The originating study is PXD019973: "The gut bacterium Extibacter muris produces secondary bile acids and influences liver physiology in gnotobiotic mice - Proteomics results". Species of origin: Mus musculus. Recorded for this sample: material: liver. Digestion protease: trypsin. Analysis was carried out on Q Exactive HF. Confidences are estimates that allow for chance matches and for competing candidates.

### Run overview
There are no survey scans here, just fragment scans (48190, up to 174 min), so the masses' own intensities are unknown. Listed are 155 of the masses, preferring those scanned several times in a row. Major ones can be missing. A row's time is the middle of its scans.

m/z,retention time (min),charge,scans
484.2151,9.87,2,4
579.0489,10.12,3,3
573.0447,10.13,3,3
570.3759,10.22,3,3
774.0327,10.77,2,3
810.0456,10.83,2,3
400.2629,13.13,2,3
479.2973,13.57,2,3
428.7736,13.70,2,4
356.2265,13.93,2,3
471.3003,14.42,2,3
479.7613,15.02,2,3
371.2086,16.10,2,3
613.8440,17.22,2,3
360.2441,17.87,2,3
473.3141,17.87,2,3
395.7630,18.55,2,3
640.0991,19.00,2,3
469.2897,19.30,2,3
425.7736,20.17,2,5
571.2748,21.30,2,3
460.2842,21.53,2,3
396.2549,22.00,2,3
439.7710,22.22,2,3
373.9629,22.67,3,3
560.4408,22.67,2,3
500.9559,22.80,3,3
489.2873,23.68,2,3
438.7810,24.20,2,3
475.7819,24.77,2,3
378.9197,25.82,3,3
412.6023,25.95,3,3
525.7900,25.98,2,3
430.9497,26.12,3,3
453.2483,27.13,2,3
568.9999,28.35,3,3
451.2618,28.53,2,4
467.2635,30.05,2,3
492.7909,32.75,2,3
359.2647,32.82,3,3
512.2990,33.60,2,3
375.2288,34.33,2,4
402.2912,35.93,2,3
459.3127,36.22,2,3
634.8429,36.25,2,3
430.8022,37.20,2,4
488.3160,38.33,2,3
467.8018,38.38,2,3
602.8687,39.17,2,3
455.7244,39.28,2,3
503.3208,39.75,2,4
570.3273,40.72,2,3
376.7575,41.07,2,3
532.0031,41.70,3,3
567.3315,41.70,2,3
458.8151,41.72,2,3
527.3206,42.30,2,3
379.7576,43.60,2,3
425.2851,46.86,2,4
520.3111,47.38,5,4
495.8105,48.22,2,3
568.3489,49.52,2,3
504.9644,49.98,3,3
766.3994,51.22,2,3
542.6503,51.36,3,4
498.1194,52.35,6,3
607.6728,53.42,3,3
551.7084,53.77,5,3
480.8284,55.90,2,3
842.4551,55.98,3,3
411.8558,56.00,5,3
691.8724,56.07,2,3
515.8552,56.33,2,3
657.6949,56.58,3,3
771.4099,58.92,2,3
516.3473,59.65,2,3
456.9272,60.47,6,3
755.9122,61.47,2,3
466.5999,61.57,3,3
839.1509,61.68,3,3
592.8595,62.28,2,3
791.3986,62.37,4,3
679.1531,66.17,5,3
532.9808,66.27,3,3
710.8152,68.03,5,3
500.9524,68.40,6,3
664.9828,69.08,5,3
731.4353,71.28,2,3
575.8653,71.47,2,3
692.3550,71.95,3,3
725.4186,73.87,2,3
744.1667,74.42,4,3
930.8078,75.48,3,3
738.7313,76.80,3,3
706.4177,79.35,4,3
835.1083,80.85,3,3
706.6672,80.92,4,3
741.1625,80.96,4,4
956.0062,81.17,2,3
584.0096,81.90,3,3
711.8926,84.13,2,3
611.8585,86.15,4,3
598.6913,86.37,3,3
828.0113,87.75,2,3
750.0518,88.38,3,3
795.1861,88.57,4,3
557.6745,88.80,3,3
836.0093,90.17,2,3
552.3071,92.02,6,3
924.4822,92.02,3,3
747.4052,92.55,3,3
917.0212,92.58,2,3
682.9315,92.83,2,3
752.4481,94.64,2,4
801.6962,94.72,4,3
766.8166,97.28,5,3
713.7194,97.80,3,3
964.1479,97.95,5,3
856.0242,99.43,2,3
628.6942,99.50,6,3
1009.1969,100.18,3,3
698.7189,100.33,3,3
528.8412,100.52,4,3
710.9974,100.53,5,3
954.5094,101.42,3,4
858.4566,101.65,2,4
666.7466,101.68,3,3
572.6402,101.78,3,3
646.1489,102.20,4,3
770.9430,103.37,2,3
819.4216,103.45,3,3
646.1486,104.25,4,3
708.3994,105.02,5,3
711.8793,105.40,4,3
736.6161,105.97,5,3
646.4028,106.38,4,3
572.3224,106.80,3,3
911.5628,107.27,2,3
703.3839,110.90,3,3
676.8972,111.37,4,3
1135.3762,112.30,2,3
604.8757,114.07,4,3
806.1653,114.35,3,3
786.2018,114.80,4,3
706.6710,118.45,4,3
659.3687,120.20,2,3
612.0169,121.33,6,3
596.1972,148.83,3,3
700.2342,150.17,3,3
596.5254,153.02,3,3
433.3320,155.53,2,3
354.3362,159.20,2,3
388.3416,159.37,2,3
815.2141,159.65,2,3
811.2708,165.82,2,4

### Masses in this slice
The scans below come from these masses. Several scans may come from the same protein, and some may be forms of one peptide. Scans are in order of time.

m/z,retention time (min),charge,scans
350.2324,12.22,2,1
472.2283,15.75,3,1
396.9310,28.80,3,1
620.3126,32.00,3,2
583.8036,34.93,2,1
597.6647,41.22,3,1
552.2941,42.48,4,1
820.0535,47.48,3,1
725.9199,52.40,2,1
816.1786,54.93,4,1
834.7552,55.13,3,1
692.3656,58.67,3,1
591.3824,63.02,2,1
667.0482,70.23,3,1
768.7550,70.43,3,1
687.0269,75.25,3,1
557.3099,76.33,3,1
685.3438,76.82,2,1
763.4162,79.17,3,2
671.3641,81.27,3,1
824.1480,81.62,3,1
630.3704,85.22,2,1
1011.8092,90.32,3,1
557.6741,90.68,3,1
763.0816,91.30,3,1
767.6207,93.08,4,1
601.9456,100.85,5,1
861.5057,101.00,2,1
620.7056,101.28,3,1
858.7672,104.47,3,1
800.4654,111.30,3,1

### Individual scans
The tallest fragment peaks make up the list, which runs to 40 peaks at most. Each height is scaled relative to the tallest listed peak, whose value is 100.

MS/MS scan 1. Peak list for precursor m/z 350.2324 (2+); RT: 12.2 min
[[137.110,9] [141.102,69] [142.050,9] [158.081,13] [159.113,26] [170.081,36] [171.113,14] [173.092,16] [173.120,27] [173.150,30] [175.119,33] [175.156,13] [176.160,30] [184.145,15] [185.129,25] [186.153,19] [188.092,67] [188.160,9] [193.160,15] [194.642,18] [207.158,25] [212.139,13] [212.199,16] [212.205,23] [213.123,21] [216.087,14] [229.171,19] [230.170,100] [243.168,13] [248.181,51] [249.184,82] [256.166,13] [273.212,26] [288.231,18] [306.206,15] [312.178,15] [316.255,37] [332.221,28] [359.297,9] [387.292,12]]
Assigned peaks: -
Putative IDs: not identified

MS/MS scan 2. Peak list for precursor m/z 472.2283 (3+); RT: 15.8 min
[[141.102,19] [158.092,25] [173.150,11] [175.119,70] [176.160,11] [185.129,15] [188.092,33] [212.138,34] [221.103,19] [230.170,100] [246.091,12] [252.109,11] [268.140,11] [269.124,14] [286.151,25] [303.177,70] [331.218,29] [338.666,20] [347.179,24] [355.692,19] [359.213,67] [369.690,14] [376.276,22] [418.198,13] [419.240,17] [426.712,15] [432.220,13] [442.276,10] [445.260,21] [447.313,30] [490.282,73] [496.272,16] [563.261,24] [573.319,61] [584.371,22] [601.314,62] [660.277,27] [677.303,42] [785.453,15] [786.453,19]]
Assigned peaks: 158.092 [y1-17], 175.119 [y1], 230.170 [intact tag], 246.091 [int NM], 252.109 [int HN], 286.151 [y2-17], 303.177 [y2], 331.218 [a1], 359.213 [b1], 369.690 [b4(2+)], 418.198 [b5-17(2+)], 426.712 [b5(2+)], 432.220 [y3], 445.260 [a2], 563.261 [y4], 573.319 [a3], 601.314 [b3], 660.277 [y5-17], 677.303 [y5]
Putative IDs:
- (tmt)-ENQHNMEQR (very high, 99%)
Protein: Caveolae-associated protein 2 (Cavin2, Q63918)

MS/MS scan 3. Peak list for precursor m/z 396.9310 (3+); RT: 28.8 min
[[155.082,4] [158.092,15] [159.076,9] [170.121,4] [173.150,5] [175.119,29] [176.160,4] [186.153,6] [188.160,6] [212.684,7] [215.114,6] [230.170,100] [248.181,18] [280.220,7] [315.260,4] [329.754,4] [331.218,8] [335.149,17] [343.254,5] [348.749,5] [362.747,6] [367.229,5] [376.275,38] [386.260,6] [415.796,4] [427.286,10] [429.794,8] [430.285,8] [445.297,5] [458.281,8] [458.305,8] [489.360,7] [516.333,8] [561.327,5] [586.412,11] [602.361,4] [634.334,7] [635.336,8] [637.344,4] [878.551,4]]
Assigned peaks: 158.092 [y1-17], 175.119 [y1], 230.170 [intact tag], 429.794 [b4(2+)], 458.305 [b5(2+)], 602.361 [y6]
Putative IDs:
- (tmt)-K(tmt)VATGVR (high, 95%)
Protein: Protein kinase C and casein kinase II substrate protein 3 (Pacsin3, Q99JB8)

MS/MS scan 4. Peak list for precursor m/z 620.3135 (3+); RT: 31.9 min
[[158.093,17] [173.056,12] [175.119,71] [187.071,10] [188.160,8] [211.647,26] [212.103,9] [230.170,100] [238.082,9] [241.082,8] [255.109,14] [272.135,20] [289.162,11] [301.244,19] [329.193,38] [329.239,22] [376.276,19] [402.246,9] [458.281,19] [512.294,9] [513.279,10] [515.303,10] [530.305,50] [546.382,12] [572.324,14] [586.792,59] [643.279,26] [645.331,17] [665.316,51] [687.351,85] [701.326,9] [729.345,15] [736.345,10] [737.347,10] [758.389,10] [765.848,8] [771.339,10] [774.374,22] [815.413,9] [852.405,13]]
Assigned peaks: 158.093 [y1-17], 173.056 [int GD], 175.119 [y1], 187.071 [int EG], 230.170 [intact tag], 272.135 [y2-17], 289.162 [y2], 301.244 [a1], 329.239 [b1], 402.246 [y3], 458.281 [b2], 512.294 [y4-18], 513.279 [y4-17], 515.303 [b3], 530.305 [y4], 572.324 [b4], 586.792 [y10(2+)], 645.331 [y5], 665.316 [b11(2+)], 687.351 [b5], 701.326 [y13(2+)], 729.345 [b12(2+)], 758.389 [b6], 765.848 [y14(2+)], 774.374 [y6], 815.413 [b7]
Putative IDs:
- (tmt)-VEGGDAGNREDQINR (very high, 99%)
Protein: Large ribosomal subunit protein uL30 (Rpl7, P14148)

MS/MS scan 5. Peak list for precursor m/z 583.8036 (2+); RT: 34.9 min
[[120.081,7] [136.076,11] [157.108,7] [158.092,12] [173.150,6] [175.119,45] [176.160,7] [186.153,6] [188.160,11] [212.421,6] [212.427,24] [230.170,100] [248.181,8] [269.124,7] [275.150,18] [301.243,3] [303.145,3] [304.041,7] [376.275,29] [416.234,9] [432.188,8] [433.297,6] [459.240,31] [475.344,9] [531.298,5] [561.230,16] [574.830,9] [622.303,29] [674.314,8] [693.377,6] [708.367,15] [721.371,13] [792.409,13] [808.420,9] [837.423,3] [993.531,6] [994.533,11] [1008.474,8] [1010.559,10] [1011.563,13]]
Assigned peaks: 136.076 [immonium Y], 157.108 [y1-18], 158.092 [y1-17], 175.119 [y1], 230.170 [intact tag], 459.240 [b2], 622.303 [b3], 693.377 [a4], 708.367 [y6], 721.371 [b4], 792.409 [b5]
Putative IDs:
- (tmt)-NDYVAAER (very high, 99%)
Protein: Gamma-soluble NSF attachment protein (Napg, Q9CWZ7)

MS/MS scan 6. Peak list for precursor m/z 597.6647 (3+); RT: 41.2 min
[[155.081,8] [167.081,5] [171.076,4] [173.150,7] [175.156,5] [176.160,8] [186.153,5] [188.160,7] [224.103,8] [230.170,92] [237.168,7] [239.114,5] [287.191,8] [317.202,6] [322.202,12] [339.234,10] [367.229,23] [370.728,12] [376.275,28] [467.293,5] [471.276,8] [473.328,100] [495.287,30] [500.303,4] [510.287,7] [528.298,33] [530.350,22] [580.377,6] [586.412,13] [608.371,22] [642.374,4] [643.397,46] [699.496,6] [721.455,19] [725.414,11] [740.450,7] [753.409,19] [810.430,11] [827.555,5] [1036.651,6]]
Assigned peaks: 155.081 [int GP], 171.076 [int P(ox)G], 230.170 [intact tag], 237.168 [y2(2+)], 287.191 [b1], 322.202 [y4(2+)], 370.728 [y5(2+)], 376.275 [y1], 471.276 [b3], 473.328 [y2], 500.303 [a4], 510.287 [b4-18], 528.298 [b4], 530.350 [y3], 643.397 [y4], 725.414 [a6], 740.450 [y5], 753.409 [b6], 810.430 [b7]
Putative IDs:
- (tmt)-GPSGPQGPSGPP(ox)GPK(tmt) (high, 90%)
Protein: Collagen alpha-1(I) chain (Col1a1, P11087)

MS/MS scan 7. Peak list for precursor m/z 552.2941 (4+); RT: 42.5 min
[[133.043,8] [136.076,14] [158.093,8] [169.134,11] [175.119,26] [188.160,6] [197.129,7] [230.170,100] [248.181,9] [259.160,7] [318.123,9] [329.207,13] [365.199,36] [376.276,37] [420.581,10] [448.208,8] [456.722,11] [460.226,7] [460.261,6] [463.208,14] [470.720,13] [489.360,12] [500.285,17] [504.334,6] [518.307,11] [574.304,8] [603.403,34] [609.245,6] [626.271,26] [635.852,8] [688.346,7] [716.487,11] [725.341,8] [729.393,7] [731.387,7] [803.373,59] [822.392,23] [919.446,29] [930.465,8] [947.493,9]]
Assigned peaks: 133.043 [immonium C(cam)], 136.076 [immonium Y], 158.093 [y1-17], 175.119 [y1], 230.170 [intact tag], 259.160 [b2(2+)], 318.123 [y2-17], 365.199 [b4(2+)], 460.226 [y8(2+)], 463.208 [y4], 500.285 [b2-17], 609.245 [y5-17], 626.271 [y5], 635.852 [b7-17(2+)], 725.341 [y6], 729.393 [b4], 822.392 [y7], 919.446 [y8], 930.465 [b6]
Putative IDs:
- (tmt)-MRPDNSK(tmt)PPVYGAC(cam)R (very high, 99%)
Protein: Fumarylacetoacetase (Fah, P35505)

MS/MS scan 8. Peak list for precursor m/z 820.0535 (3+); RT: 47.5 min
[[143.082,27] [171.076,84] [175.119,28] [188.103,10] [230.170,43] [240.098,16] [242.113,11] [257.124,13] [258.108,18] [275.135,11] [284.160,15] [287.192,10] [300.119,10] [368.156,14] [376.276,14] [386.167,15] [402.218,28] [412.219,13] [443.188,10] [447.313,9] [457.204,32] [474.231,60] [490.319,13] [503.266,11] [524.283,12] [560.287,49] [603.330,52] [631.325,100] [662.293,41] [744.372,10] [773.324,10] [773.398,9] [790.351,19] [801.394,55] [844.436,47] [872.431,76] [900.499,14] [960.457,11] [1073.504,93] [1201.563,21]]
Assigned peaks: 143.082 [int P(ox)G-28], 171.076 [int P(ox)G], 175.119 [y1], 230.170 [intact tag], 240.098 [int P(ox)GS-18], 242.113 [int GAP(ox)], 257.124 [int QGA], 258.108 [int P(ox)GS], 284.160 [int P(ox)GL], 287.192 [b1], 300.119 [int P(ox)GE], 386.167 [int P(ox)GSQ], 402.218 [b2], 412.219 [int P(ox)GLQ], 443.188 [int P(ox)GSQG], 457.204 [y4-17], 474.231 [y4], 503.266 [b3], 560.287 [b4], 603.330 [a5], 631.325 [b5], 662.293 [y6], 744.372 [b6], 773.324 [y7-17], 773.398 [a7], 790.351 [y7], 801.394 [b7], 844.436 [a8], 872.431 [b8], 960.457 [y9], 1073.504 [y10], 1201.563 [y12]
Putative IDs:
- (tmt)-GDTGAP(ox)GAP(ox)GSQGAP(ox)GLQGMP(ox)GER (moderate, 75%)
- something unlisted (very low, 25%)
Protein: Collagen alpha-1(I) chain (Col1a1, P11087), if the peptide is right

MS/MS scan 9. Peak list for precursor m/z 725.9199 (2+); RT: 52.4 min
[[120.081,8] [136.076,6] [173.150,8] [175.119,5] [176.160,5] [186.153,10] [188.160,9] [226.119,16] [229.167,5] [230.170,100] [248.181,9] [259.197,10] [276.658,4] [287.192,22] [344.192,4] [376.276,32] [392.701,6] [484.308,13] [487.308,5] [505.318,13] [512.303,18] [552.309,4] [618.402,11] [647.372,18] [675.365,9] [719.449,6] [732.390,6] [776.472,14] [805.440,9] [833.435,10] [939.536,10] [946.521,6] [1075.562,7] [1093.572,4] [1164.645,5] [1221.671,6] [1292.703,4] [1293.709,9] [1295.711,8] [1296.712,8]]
Assigned peaks: 136.076 [immonium Y], 226.119 [int PQ], 230.170 [intact tag], 259.197 [a1], 287.192 [b1], 376.276 [y1], 484.308 [a3], 487.308 [y2-18], 505.318 [y2], 512.303 [b3], 618.402 [y3], 647.372 [a4], 675.365 [b4], 719.449 [y4], 732.390 [b5], 776.472 [y5], 805.440 [a6], 833.435 [b6], 939.536 [y6], 946.521 [b7], 1075.562 [b8], 1164.645 [y8]
Putative IDs:
- (tmt)-GPQYGTLEK(tmt) (very high, 99%)
Protein: Protein kinase C and casein kinase II substrate protein 3 (Pacsin3, Q99JB8)

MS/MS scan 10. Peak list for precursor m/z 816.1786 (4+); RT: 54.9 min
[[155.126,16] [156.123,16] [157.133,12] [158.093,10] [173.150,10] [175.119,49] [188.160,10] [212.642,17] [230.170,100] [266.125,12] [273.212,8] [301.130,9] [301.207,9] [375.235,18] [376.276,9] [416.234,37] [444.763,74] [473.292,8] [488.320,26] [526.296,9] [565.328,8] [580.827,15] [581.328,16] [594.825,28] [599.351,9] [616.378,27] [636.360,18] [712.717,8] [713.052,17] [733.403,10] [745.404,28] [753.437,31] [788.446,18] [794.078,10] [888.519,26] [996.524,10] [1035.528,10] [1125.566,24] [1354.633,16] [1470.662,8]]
Assigned peaks: 158.093 [y1-17], 175.119 [y1], 230.170 [intact tag], 266.125 [int HQ], 273.212 [a1], 301.130 [int YH], 301.207 [b1], 375.235 [y3], 416.234 [b2], 444.763 [b4(2+)], 473.292 [int DK(tmt)], 488.320 [y4], 526.296 [b5(2+)], 594.825 [b6(2+)], 599.351 [y5-17], 616.378 [y5], 636.360 [b10(3+)], 712.717 [b12(3+)], 713.052 [b12(3+) isotope], 753.437 [y6], 888.519 [b4], 996.524 [y8], 1125.566 [y9], 1354.633 [y11]
Putative IDs:
- (tmt)-ADK(tmt)DYHFK(tmt)VDNDENEHQLSLR selected as M+1 (high, 90%)
Protein: Nucleophosmin (Npm1, Q61937)

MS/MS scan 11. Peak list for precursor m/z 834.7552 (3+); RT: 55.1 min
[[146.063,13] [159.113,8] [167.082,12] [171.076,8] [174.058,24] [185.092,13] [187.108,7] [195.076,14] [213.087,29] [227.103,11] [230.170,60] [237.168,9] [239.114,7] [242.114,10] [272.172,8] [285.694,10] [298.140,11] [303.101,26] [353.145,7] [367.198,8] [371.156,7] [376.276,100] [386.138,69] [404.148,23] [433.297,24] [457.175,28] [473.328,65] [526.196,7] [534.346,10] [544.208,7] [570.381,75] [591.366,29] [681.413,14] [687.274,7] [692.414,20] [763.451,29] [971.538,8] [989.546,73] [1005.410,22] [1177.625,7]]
Assigned peaks: 230.170 [intact tag], 237.168 [y2(2+)], 285.694 [y3(2+)], 376.276 [y1], 473.328 [y2], 570.381 [y3], 681.413 [y4-17], 687.274 [b6], 1005.410 [b9]
Putative IDs:
- METTHSFGNPSISVSTQQPPK(tmt) (high, 90%)
Protein: Lipoma-preferred partner homolog (Lpp, Q8BFW7)

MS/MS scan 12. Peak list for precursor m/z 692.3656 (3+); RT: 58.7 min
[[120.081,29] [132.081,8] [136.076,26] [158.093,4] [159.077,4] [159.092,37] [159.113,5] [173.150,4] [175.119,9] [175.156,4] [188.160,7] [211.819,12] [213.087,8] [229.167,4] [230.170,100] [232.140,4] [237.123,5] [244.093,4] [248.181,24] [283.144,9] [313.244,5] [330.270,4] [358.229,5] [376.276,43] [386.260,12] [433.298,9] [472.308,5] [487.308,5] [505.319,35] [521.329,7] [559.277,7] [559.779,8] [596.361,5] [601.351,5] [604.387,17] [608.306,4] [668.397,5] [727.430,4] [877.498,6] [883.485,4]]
Assigned peaks: 120.081 [immonium F], 136.076 [immonium Y], 159.077 [int GT], 159.092 [immonium W], 230.170 [intact tag], 244.093 [int NE], 283.144 [a2], 376.276 [y1], 472.308 [int K(tmt)N], 487.308 [y2-18], 505.319 [y2], 521.329 [int YK(tmt)], 601.351 [int K(tmt)NE], 604.387 [y3], 668.397 [b3], 877.498 [y5]
Putative IDs:
- FYK(tmt)NEEGTWSVEK(tmt) (moderate, 80%)
- something unlisted (very low, 20%)
Protein: Selenium-binding protein 2 (Selenbp2, Q63836), if the peptide is right

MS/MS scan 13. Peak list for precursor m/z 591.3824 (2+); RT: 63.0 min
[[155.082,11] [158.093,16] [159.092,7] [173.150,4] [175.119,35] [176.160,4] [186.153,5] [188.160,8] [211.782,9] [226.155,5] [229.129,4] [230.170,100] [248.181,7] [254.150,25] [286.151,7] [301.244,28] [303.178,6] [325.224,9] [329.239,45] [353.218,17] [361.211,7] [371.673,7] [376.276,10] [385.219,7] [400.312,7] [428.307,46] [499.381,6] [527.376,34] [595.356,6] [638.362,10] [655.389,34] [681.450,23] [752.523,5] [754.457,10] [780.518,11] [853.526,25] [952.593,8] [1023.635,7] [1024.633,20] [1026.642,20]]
Assigned peaks: 155.082 [int PG], 158.093 [y1-17], 175.119 [y1], 229.129 [y2-17], 230.170 [intact tag], 254.150 [int VPG], 286.151 [y3-17], 301.244 [a1], 303.178 [y3], 329.239 [b1], 353.218 [int VVPG], 385.219 [y4-17], 400.312 [a2], 428.307 [b2], 499.381 [a3], 527.376 [b3], 638.362 [y7-17], 655.389 [y7], 681.450 [b5], 752.523 [a6], 754.457 [y8], 780.518 [b6], 853.526 [y9]
Putative IDs:
- (tmt)-VVVPGVVGAR (very high, 99%)
Protein: Sulfite oxidase, mitochondrial (Suox, Q8R086)

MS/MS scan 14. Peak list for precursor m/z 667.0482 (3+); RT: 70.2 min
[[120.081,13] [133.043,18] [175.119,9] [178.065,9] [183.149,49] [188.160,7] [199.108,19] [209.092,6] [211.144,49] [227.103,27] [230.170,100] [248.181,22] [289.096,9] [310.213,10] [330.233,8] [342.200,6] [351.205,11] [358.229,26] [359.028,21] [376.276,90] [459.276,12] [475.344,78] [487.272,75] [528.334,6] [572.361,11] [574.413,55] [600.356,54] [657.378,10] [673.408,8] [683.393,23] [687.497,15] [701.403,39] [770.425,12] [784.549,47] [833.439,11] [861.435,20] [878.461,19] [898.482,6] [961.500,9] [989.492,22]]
Assigned peaks: 133.043 [immonium C(cam)], 183.149 [int PL-28], 199.108 [int PE-28], 209.092 [int PE-18], 211.144 [int PL], 227.103 [int PE], 230.170 [intact tag], 289.096 [int C(cam)Q], 310.213 [int PLV], 330.233 [a1], 358.229 [b1], 376.276 [y1], 459.276 [a2], 475.344 [y2], 487.272 [b2], 572.361 [a3], 574.413 [y3], 600.356 [b3], 673.408 [a4], 683.393 [b4-18], 687.497 [y4], 701.403 [b4], 784.549 [y5], 833.439 [a5], 861.435 [b5], 961.500 [a6], 989.492 [b6]
Putative IDs:
- (tmt)-QELTC(cam)QPEPLVVK(tmt) (very high, 99%)
Protein: Selenium-binding protein 2 (Selenbp2, Q63836) (or a close relative)

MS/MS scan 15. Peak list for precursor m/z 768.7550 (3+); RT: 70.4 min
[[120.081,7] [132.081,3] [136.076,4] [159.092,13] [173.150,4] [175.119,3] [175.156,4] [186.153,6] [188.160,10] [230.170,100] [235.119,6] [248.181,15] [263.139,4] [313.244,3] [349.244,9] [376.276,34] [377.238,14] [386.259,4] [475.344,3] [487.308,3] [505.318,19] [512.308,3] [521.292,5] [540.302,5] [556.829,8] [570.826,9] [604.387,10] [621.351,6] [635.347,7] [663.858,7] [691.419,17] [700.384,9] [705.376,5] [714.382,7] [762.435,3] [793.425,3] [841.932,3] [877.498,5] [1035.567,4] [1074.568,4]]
Assigned peaks: 120.081 [immonium F], 136.076 [immonium Y], 159.092 [immonium W], 230.170 [intact tag], 349.244 [a1], 376.276 [y1], 377.238 [b1], 487.308 [y2-18], 505.318 [y2], 512.308 [a2], 540.302 [b2], 570.826 [b5(2+)], 604.387 [y3], 635.347 [b6(2+)], 663.858 [b7(2+)], 691.419 [y4], 705.376 [b8-18(2+)], 714.382 [b8(2+)], 841.932 [b10-18(2+)], 877.498 [y5], 1035.567 [y7]
Putative IDs:
- (tmt)-FYK(tmt)NEEGTWSVEK(tmt) (very high, 99%)
Protein: Selenium-binding protein 2 (Selenbp2, Q63836)

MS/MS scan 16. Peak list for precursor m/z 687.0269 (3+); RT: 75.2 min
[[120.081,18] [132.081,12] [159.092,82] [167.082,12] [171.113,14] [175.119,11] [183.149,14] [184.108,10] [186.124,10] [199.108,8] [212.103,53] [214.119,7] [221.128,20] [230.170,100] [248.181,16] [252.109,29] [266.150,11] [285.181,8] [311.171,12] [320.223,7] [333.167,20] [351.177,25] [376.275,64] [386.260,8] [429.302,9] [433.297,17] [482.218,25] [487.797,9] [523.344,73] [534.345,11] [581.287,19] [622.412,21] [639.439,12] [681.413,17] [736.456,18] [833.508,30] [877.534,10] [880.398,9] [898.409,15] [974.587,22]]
Assigned peaks: 120.081 [immonium F], 159.092 [immonium W], 184.108 [int PN-28], 186.124 [int NV-28], 212.103 [int PN], 214.119 [int NV], 230.170 [intact tag], 252.109 [b2], 311.171 [int PNV], 333.167 [b3-18], 351.177 [b3], 376.275 [y1], 482.218 [b4], 523.344 [y2], 581.287 [b5], 622.412 [y3], 736.456 [y4], 833.508 [y5], 880.398 [b8-18], 898.409 [b8]
Putative IDs:
- HNVMVSTEWAAPNVFK(tmt) (very high, 99%)
Protein: Selenium-binding protein 2 (Selenbp2, Q63836) (or a close relative)

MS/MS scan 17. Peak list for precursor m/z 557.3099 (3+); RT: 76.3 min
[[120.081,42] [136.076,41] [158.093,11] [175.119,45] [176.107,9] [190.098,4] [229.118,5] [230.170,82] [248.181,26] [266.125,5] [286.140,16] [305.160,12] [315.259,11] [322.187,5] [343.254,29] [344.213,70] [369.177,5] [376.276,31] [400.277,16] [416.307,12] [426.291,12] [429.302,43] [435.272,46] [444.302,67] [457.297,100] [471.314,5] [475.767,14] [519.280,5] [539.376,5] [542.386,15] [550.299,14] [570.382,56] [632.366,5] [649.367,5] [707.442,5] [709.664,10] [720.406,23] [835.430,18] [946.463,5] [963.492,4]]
Assigned peaks: 120.081 [immonium F], 158.093 [y1-17], 175.119 [y1], 229.118 [int DL], 230.170 [intact tag], 266.125 [int HQ], 286.140 [int DAV], 305.160 [y2-17], 322.187 [y2], 344.213 [b1], 429.302 [a2], 435.272 [y3], 457.297 [b2], 475.767 [b6(2+)], 542.386 [a3], 550.299 [y4], 570.382 [b3], 649.367 [y5], 707.442 [b4], 720.406 [y6], 835.430 [y7], 946.463 [y8-17], 963.492 [y8]
Putative IDs:
- (tmt)-NLLHQDAVDLFR (very high, 99%)
Protein: Synaptojanin-2-binding protein (Synj2bp, Q9D6K5)

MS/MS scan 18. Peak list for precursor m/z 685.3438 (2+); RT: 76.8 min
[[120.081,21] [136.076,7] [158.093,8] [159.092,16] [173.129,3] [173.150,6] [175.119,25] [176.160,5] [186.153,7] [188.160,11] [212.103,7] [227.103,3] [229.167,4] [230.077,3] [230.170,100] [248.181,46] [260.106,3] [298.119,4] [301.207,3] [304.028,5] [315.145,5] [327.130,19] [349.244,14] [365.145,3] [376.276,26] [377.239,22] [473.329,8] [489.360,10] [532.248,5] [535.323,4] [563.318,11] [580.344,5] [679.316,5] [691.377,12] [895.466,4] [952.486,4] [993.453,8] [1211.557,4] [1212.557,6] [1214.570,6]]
Assigned peaks: 120.081 [immonium F], 158.093 [y1-17], 159.092 [immonium W], 175.119 [y1], 230.170 [intact tag], 349.244 [a1], 377.239 [b1], 532.248 [y5], 535.323 [a2], 563.318 [b2], 679.316 [y6], 691.377 [b3], 895.466 [b5], 952.486 [b6], 993.453 [y8]
Putative IDs:
- (tmt)-FWQFGGNER (very high, 99%)
Protein: Glycine N-acyltransferase-like protein (Gm4952, Q5FW57)

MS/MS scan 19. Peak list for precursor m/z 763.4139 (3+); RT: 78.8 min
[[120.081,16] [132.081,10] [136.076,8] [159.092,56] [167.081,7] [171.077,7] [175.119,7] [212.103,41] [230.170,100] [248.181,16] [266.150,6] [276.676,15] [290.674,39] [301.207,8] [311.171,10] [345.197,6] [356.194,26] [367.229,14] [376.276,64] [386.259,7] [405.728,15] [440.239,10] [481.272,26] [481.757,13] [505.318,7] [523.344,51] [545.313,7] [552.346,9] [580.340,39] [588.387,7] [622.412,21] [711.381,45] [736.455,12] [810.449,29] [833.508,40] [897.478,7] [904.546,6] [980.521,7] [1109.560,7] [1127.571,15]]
Relative to scan 16, this peptide measures about 229.16 Da heavier. The peaks in common include scan 16's y1, y2, y3, y4 and y5. Shifted by that mass: that scan's b2 to 481.272, b3 to 580.340, b4 to 711.381, b5 to 810.449, b8 to 1127.571.
Assigned peaks: 120.081 [immonium F], 159.092 [immonium W], 212.103 [int PN], 230.170 [intact tag], 290.674 [b3(2+)], 311.171 [int PNV], 356.194 [b4(2+)], 367.229 [b1], 376.276 [y1], 405.728 [b5(2+)], 440.239 [b6-18(2+)], 481.272 [b2], 523.344 [y2], 552.346 [a3], 580.340 [b3], 622.412 [y3], 711.381 [b4], 736.455 [y4], 810.449 [b5], 833.508 [y5], 897.478 [b6], 904.546 [y6], 980.521 [b7-18], 1109.560 [b8-18], 1127.571 [b8]
Putative IDs:
- (tmt)-HNVMVSTEWAAPNVFK(tmt) (very high, 99%)
Protein: Selenium-binding protein 2 (Selenbp2, Q63836) (or a close relative)

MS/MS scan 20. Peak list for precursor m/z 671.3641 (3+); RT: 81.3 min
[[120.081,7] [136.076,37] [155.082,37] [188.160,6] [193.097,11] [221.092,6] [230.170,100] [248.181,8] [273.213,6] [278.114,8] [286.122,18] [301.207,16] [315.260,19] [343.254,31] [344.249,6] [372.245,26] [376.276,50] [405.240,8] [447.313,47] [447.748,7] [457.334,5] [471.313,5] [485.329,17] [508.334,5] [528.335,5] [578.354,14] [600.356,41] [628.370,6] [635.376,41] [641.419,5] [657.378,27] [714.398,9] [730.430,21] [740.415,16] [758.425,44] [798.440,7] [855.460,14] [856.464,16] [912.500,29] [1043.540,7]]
Assigned peaks: -
Putative IDs: no confident match

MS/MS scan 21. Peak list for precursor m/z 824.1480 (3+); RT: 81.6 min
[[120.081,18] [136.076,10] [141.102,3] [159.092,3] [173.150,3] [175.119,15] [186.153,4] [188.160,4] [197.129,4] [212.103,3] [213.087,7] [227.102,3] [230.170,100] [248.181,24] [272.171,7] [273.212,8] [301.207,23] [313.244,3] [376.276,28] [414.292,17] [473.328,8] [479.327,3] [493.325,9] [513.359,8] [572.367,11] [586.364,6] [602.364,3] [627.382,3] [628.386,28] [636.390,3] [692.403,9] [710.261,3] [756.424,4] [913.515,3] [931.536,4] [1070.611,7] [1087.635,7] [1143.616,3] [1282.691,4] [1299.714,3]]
Assigned peaks: 120.081 [immonium F], 159.092 [immonium W], 175.119 [y1], 213.087 [int PD], 230.170 [intact tag], 272.171 [y2], 273.212 [a1], 301.207 [b1], 414.292 [b2], 493.325 [b5(2+)], 513.359 [b3], 586.364 [b6(2+)], 628.386 [b4], 692.403 [b8(2+)], 756.424 [int DK(tmt)WP], 913.515 [y13-17(2+)], 1070.611 [y9-17], 1087.635 [y9], 1282.691 [y11-17], 1299.714 [y11]
Putative IDs:
- (tmt)-ALVDK(tmt)WPDFNTVVVRPR (very high, 99%)
Protein: Glycine N-acyltransferase-like protein (Gm4952, Q5FW57)

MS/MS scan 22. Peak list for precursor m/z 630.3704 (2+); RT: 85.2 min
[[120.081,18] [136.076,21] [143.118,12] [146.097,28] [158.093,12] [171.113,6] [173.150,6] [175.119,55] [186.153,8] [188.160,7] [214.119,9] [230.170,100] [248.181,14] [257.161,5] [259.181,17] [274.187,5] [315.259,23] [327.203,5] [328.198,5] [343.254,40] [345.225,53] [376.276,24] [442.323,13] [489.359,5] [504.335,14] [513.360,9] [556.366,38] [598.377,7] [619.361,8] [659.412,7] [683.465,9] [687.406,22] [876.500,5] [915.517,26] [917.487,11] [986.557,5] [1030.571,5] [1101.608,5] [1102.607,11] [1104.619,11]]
Assigned peaks: 143.118 [int AV-28], 158.093 [y1-17], 171.113 [int AV], 175.119 [y1], 214.119 [int VN], 230.170 [intact tag], 257.161 [y2-17], 274.187 [y2], 315.259 [a1], 328.198 [y3-17], 343.254 [b1], 345.225 [y3], 442.323 [b2], 556.366 [b3], 659.412 [a4], 687.406 [b4], 915.517 [b6], 917.487 [y8], 986.557 [b7]
Putative IDs:
- (tmt)-LVNMLDAVR (very high, 99%)
Protein: Caveolae-associated protein 2 (Cavin2, Q63918)

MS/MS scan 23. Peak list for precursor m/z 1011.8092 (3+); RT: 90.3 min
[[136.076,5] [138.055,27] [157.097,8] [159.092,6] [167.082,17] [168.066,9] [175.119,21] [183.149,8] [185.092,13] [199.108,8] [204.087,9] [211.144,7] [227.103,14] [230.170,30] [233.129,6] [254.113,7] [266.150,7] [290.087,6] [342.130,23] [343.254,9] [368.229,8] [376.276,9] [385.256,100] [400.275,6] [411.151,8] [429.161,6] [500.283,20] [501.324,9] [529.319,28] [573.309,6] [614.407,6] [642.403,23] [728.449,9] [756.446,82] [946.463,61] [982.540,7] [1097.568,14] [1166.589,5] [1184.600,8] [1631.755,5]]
Assigned peaks: 136.076 [immonium Y], 157.097 [int SP-28], 167.082 [int SP-18], 175.119 [y1], 183.149 [int PI-28], 185.092 [int SP], 199.108 [int PE-28], 211.144 [int PI], 227.103 [int PE], 230.170 [intact tag], 342.130 [int PED], 343.254 [b1], 368.229 [y3-17], 385.256 [y3], 400.275 [b2], 429.161 [int PEDS], 500.283 [y4], 501.324 [a3], 529.319 [b3], 614.407 [a4], 642.403 [b4], 728.449 [a5], 756.446 [b5], 946.463 [y8], 982.540 [b7], 1097.568 [b8], 1166.589 [b9-18], 1184.600 [b9], 1631.755 [y15]
Putative IDs:
- (tmt)-IGELNPEDSMSPSVEASDPYADDPIR (very high, 99%)
Protein: Sulfite oxidase, mitochondrial (Suox, Q8R086)

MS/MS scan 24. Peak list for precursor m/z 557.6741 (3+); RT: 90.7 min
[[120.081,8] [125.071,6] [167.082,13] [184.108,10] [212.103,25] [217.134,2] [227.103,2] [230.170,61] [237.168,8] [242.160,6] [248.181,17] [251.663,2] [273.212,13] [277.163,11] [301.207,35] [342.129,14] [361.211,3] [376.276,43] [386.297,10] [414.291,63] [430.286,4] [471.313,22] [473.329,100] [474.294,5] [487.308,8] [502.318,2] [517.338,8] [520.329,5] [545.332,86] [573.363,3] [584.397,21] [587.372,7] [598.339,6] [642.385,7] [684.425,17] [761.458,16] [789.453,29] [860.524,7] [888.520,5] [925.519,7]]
Assigned peaks: 120.081 [immonium F], 184.108 [int PN-28], 212.103 [int PN], 230.170 [intact tag], 237.168 [y2(2+)], 273.212 [a1], 301.207 [b1], 376.276 [y1], 386.297 [a2], 414.291 [b2], 473.329 [y2], 517.338 [a3], 545.332 [b3], 587.372 [y3], 642.385 [b4], 684.425 [y4], 761.458 [a5], 789.453 [b5], 860.524 [a6], 888.520 [b6]
Putative IDs:
- (tmt)-ALMPFVVPNPK(tmt) (very high, 99%)
Protein: Fumarylacetoacetase (Fah, P35505)

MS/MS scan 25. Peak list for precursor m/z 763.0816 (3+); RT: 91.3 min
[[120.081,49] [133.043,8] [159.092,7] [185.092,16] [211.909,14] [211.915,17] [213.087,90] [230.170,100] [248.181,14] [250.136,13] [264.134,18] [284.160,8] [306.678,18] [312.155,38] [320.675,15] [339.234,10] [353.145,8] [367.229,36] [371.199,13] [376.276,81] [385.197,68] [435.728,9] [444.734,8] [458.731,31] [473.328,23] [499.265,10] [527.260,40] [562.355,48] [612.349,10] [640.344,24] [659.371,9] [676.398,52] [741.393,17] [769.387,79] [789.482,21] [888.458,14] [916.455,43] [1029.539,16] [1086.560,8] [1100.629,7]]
Assigned peaks: 120.081 [immonium F], 133.043 [immonium C(cam)], 159.092 [immonium W], 185.092 [int PD-28], 213.087 [int PD], 230.170 [intact tag], 264.134 [b2(2+)], 312.155 [int PDV], 320.675 [b3(2+)], 339.234 [a1], 367.229 [b1], 376.276 [y1], 385.197 [b4(2+)], 458.731 [b5(2+)], 499.265 [a2], 527.260 [b2], 562.355 [y2], 612.349 [a3], 640.344 [b3], 659.371 [y3-17], 676.398 [y3], 741.393 [a4], 769.387 [b4], 789.482 [y4], 888.458 [a5], 916.455 [b5], 1029.539 [b6], 1086.560 [b7], 1100.629 [y7]
Putative IDs:
- (tmt)-HC(cam)LEFLGTPDVINWK(tmt) (very high, 99%)
Protein: Glycine N-acyltransferase-like protein (Gm4952, Q5FW57)

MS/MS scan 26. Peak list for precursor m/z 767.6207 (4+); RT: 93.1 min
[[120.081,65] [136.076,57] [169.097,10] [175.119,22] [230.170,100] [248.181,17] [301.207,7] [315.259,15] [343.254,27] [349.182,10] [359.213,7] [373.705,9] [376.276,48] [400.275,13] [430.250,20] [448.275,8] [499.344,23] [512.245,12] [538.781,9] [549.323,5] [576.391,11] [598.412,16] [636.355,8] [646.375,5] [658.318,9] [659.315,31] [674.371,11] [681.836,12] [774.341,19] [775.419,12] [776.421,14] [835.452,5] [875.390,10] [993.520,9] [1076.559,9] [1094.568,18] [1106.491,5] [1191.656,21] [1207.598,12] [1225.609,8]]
Assigned peaks: 120.081 [immonium F], 136.076 [immonium Y], 169.097 [int PA], 175.119 [y1], 230.170 [intact tag], 301.207 [b1], 349.182 [y3], 448.275 [b2], 512.245 [y4], 549.323 [b3], 636.355 [b4], 659.315 [y5], 681.836 [b11(2+)], 774.341 [y6], 835.452 [b6], 875.390 [y7], 993.520 [b8], 1076.559 [b9-18], 1094.568 [b9], 1207.598 [b10-18], 1225.609 [b10]
Putative IDs:
- (tmt)-AFTSQASATMHLPATIGDYTDFYSSR (very high, 99%)
Protein: Fumarylacetoacetase (Fah, P35505)

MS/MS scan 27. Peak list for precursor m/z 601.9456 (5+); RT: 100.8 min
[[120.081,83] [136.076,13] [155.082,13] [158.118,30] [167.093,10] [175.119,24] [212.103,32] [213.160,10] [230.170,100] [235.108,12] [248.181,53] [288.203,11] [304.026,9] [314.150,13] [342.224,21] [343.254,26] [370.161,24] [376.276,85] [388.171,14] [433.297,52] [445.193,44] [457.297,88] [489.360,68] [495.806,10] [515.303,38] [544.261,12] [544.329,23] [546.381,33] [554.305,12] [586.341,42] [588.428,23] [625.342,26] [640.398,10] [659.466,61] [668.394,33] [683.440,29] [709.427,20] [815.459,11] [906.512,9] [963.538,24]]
Assigned peaks: 120.081 [immonium F], 175.119 [y1], 230.170 [intact tag], 288.203 [y2], 343.254 [b1], 457.297 [b2], 544.329 [int GK(tmt)E], 554.305 [y4], 625.342 [y5], 640.398 [a4], 668.394 [b4], 815.459 [b5], 906.512 [y8], 963.538 [y9]
Putative IDs:
- (tmt)-LNPNFLVDFGK(tmt)EPLGPALAHELR (high, 90%)
Protein: Selenium-binding protein 2 (Selenbp2, Q63836) (or a close relative)

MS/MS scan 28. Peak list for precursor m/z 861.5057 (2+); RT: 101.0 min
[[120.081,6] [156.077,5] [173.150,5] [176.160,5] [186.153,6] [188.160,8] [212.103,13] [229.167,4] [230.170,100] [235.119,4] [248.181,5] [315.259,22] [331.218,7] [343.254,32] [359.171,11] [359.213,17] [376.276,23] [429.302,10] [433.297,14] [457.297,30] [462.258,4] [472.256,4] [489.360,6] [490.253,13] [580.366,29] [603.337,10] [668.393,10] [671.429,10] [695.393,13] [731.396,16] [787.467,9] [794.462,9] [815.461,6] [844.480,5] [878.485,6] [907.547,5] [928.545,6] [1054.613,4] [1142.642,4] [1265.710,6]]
Relative to scan 27, the neutral mass is about 1283.69 Da lighter. The peaks in common include scan 27's b1, b2, b4 and b5.
Assigned peaks: 120.081 [immonium F], 212.103 [int NP], 230.170 [intact tag], 315.259 [a1], 343.254 [b1], 359.171 [int PNF], 376.276 [y1], 429.302 [a2], 433.297 [y2], 457.297 [b2], 472.256 [int PNFL], 580.366 [y3], 668.393 [b4], 695.393 [y4], 787.467 [a5], 794.462 [y5], 815.461 [b5], 907.547 [y6], 928.545 [b6], 1054.613 [y7], 1142.642 [b8], 1265.710 [y9]
Putative IDs:
- (tmt)-LNPNFLVDFGK(tmt) (very high, 99%)
Protein: Selenium-binding protein 2 (Selenbp2, Q63836) (or a close relative)

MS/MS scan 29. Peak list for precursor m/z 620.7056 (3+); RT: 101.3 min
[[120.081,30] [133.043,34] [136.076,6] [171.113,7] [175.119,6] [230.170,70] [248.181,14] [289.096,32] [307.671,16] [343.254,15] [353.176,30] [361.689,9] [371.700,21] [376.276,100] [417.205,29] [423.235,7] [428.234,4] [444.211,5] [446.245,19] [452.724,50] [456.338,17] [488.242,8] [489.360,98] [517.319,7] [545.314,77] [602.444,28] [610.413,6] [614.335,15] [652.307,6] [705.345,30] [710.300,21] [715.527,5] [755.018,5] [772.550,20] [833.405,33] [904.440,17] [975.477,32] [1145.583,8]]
Assigned peaks: 133.043 [immonium C(cam)], 171.113 [int LG], 230.170 [intact tag], 289.096 [int C(cam)Q], 376.276 [y1], 428.234 [b2-18], 446.245 [b2], 489.360 [y2], 517.319 [a3], 545.314 [b3], 602.444 [y3], 705.345 [b4], 715.527 [y4], 772.550 [y5], 833.405 [b5], 904.440 [b6], 975.477 [b7], 1145.583 [b9]
Putative IDs:
- (tmt)-ESVC(cam)QAALGLILK(tmt) (very high, 99%)
Protein: Methylcrotonoyl-CoA carboxylase subunit alpha, mitochondrial (Mccc1, Q99MR8)

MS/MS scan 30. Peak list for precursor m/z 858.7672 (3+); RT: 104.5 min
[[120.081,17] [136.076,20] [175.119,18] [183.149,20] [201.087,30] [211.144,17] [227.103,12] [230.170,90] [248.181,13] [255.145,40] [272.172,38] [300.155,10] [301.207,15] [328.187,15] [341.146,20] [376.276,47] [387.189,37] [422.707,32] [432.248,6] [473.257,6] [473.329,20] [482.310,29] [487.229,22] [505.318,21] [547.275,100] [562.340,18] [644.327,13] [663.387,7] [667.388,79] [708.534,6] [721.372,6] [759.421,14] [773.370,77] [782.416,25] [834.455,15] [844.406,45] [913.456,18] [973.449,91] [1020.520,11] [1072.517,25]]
Assigned peaks: 136.076 [immonium Y], 175.119 [y1], 183.149 [int PL-28], 201.087 [int EA], 211.144 [int PL], 227.103 [int PE], 230.170 [intact tag], 255.145 [y2-17], 272.172 [y2], 300.155 [int AEV], 301.207 [b1], 432.248 [b2], 482.310 [y4], 547.275 [b3], 644.327 [b4], 667.388 [y6], 773.370 [b5], 782.416 [y7], 844.406 [b6], 913.456 [y8], 973.449 [b7], 1072.517 [b8]
Putative IDs:
- (tmt)-AMDPEAEVLLAYEMN(deam)GQPLPR (very high, 99%)
Protein: Sulfite oxidase, mitochondrial (Suox, Q8R086)

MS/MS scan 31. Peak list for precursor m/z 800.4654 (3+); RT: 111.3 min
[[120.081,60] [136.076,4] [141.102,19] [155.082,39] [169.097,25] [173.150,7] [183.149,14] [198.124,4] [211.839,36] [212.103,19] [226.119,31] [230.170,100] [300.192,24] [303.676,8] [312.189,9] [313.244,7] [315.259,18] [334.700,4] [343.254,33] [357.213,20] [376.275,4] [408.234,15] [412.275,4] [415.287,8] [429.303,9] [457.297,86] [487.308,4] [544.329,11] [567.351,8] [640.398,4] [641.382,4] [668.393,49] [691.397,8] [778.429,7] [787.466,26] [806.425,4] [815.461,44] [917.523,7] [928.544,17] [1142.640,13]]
Relative to scan 27, this peptide measures about 606.32 Da lighter. The peaks in common include that scan's b1, b2, b4 and b5. Shifted by that mass: scan 27's y8 to 300.192 (y3 here), y9 to 357.213 (y4 here).
Assigned peaks: 120.081 [immonium F], 141.102 [int PA-28], 155.082 [int GP], 169.097 [int PA], 212.103 [int NP], 226.119 [int GPA], 230.170 [intact tag], 300.192 [y3], 315.259 [a1], 343.254 [b1], 357.213 [y4], 415.287 [int GK(tmt)], 429.303 [a2], 457.297 [b2], 487.308 [int K(tmt)E], 544.329 [int GK(tmt)E], 567.351 [y6], 640.398 [a4], 641.382 [int GK(tmt)EP], 668.393 [b4], 691.397 [int FGK(tmt)E], 787.466 [a5], 815.461 [b5], 928.544 [b6], 1142.640 [b8]
Putative IDs:
- (tmt)-LNPNFLVDFGK(tmt)EPLGPAL (very high, 99%)
Protein: Selenium-binding protein 2 (Selenbp2, Q63836) (or a close relative)

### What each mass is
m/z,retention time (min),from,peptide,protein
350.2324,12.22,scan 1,unlabelled,-
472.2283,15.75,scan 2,(tmt)-ENQHNMEQR,Cavin2
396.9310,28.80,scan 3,(tmt)-K(tmt)VATGVR,Pacsin3
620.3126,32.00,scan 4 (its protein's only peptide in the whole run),(tmt)-VEGGDAGNREDQINR,Rpl7 (rests on one peptide)
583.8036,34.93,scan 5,(tmt)-NDYVAAER,Napg
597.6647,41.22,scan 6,(tmt)-GPSGPQGPSGPP(ox)GPK(tmt),Col1a1
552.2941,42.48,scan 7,(tmt)-MRPDNSK(tmt)PPVYGAC(cam)R,Fah
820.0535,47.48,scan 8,(tmt)-GDTGAP(ox)GAP(ox)GSQGAP(ox)GLQGMP(ox)GER (uncertain),"Col1a1, if the peptide is right"
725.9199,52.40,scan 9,(tmt)-GPQYGTLEK(tmt),Pacsin3
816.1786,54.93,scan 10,(tmt)-ADK(tmt)DYHFK(tmt)VDNDENEHQLSLR selected as M+1,Npm1
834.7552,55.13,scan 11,METTHSFGNPSISVSTQQPPK(tmt),Lpp
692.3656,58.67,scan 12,FYK(tmt)NEEGTWSVEK(tmt) (uncertain),"Selenbp2, if the peptide is right"
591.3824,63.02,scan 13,(tmt)-VVVPGVVGAR,Suox
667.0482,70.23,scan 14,(tmt)-QELTC(cam)QPEPLVVK(tmt),Selenbp2 (or a close relative)
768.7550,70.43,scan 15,(tmt)-FYK(tmt)NEEGTWSVEK(tmt),Selenbp2
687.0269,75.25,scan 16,HNVMVSTEWAAPNVFK(tmt),Selenbp2 (or a close relative)
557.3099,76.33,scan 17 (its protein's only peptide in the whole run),(tmt)-NLLHQDAVDLFR,Synj2bp (rests on one peptide)
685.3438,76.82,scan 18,(tmt)-FWQFGGNER,Gm4952
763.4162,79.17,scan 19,(tmt)-HNVMVSTEWAAPNVFK(tmt),Selenbp2 (or a close relative)
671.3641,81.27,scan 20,unlabelled,-
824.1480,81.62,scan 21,(tmt)-ALVDK(tmt)WPDFNTVVVRPR,Gm4952
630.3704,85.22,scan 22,(tmt)-LVNMLDAVR,Cavin2
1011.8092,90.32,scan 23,(tmt)-IGELNPEDSMSPSVEASDPYADDPIR,Suox
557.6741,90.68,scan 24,(tmt)-ALMPFVVPNPK(tmt),Fah
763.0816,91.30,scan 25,(tmt)-HC(cam)LEFLGTPDVINWK(tmt),Gm4952
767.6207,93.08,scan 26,(tmt)-AFTSQASATMHLPATIGDYTDFYSSR,Fah
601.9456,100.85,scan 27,(tmt)-LNPNFLVDFGK(tmt)EPLGPALAHELR,Selenbp2 (or a close relative)
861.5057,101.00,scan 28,(tmt)-LNPNFLVDFGK(tmt),Selenbp2 (or a close relative)
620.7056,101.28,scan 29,(tmt)-ESVC(cam)QAALGLILK(tmt),Mccc1
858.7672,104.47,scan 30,(tmt)-AMDPEAEVLLAYEMN(deam)GQPLPR,Suox
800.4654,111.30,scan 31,(tmt)-LNPNFLVDFGK(tmt)EPLGPAL,Selenbp2 (or a close relative)

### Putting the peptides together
- Scans 2 and 22: 2 peptides of Caveolae-associated protein 2 (Cavin2, Q63918). These scans cover residues 65-82 of its 418 residues.
- Scans 3 and 9: 2 peptides of Protein kinase C and casein kinase II substrate protein 3 (Pacsin3, Q99JB8). These scans cover residues 71-79 and 361-367 of its 424 residues.
- Scans 7, 24 and 26: 3 peptides of Fumarylacetoacetase (Fah, P35505). These scans cover residues 106-131, 180-194 and 268-278 of its 419 residues.
- Scans 13, 23 and 30: 3 peptides of Sulfite oxidase, mitochondrial (Suox, Q8R086). These scans cover residues 158-183, 340-360 and 368-377 of its 546 residues.
- Scans 14, 15, 16, 19, 27, 28 and 31: 6 peptides of Selenium-binding protein 2 (Selenbp2, Q63836). These scans cover residues 196-211, 277-289, 367-379 and 438-460 of its 472 residues. 5 of the peptides could also come from a close relative. Scan 12 may belong here too.
- Scans 18, 21 and 25: 3 peptides of Glycine N-acyltransferase-like protein (Gm4952, Q5FW57). These scans cover residues 44-60, 84-98 and 184-192 of its 296 residues.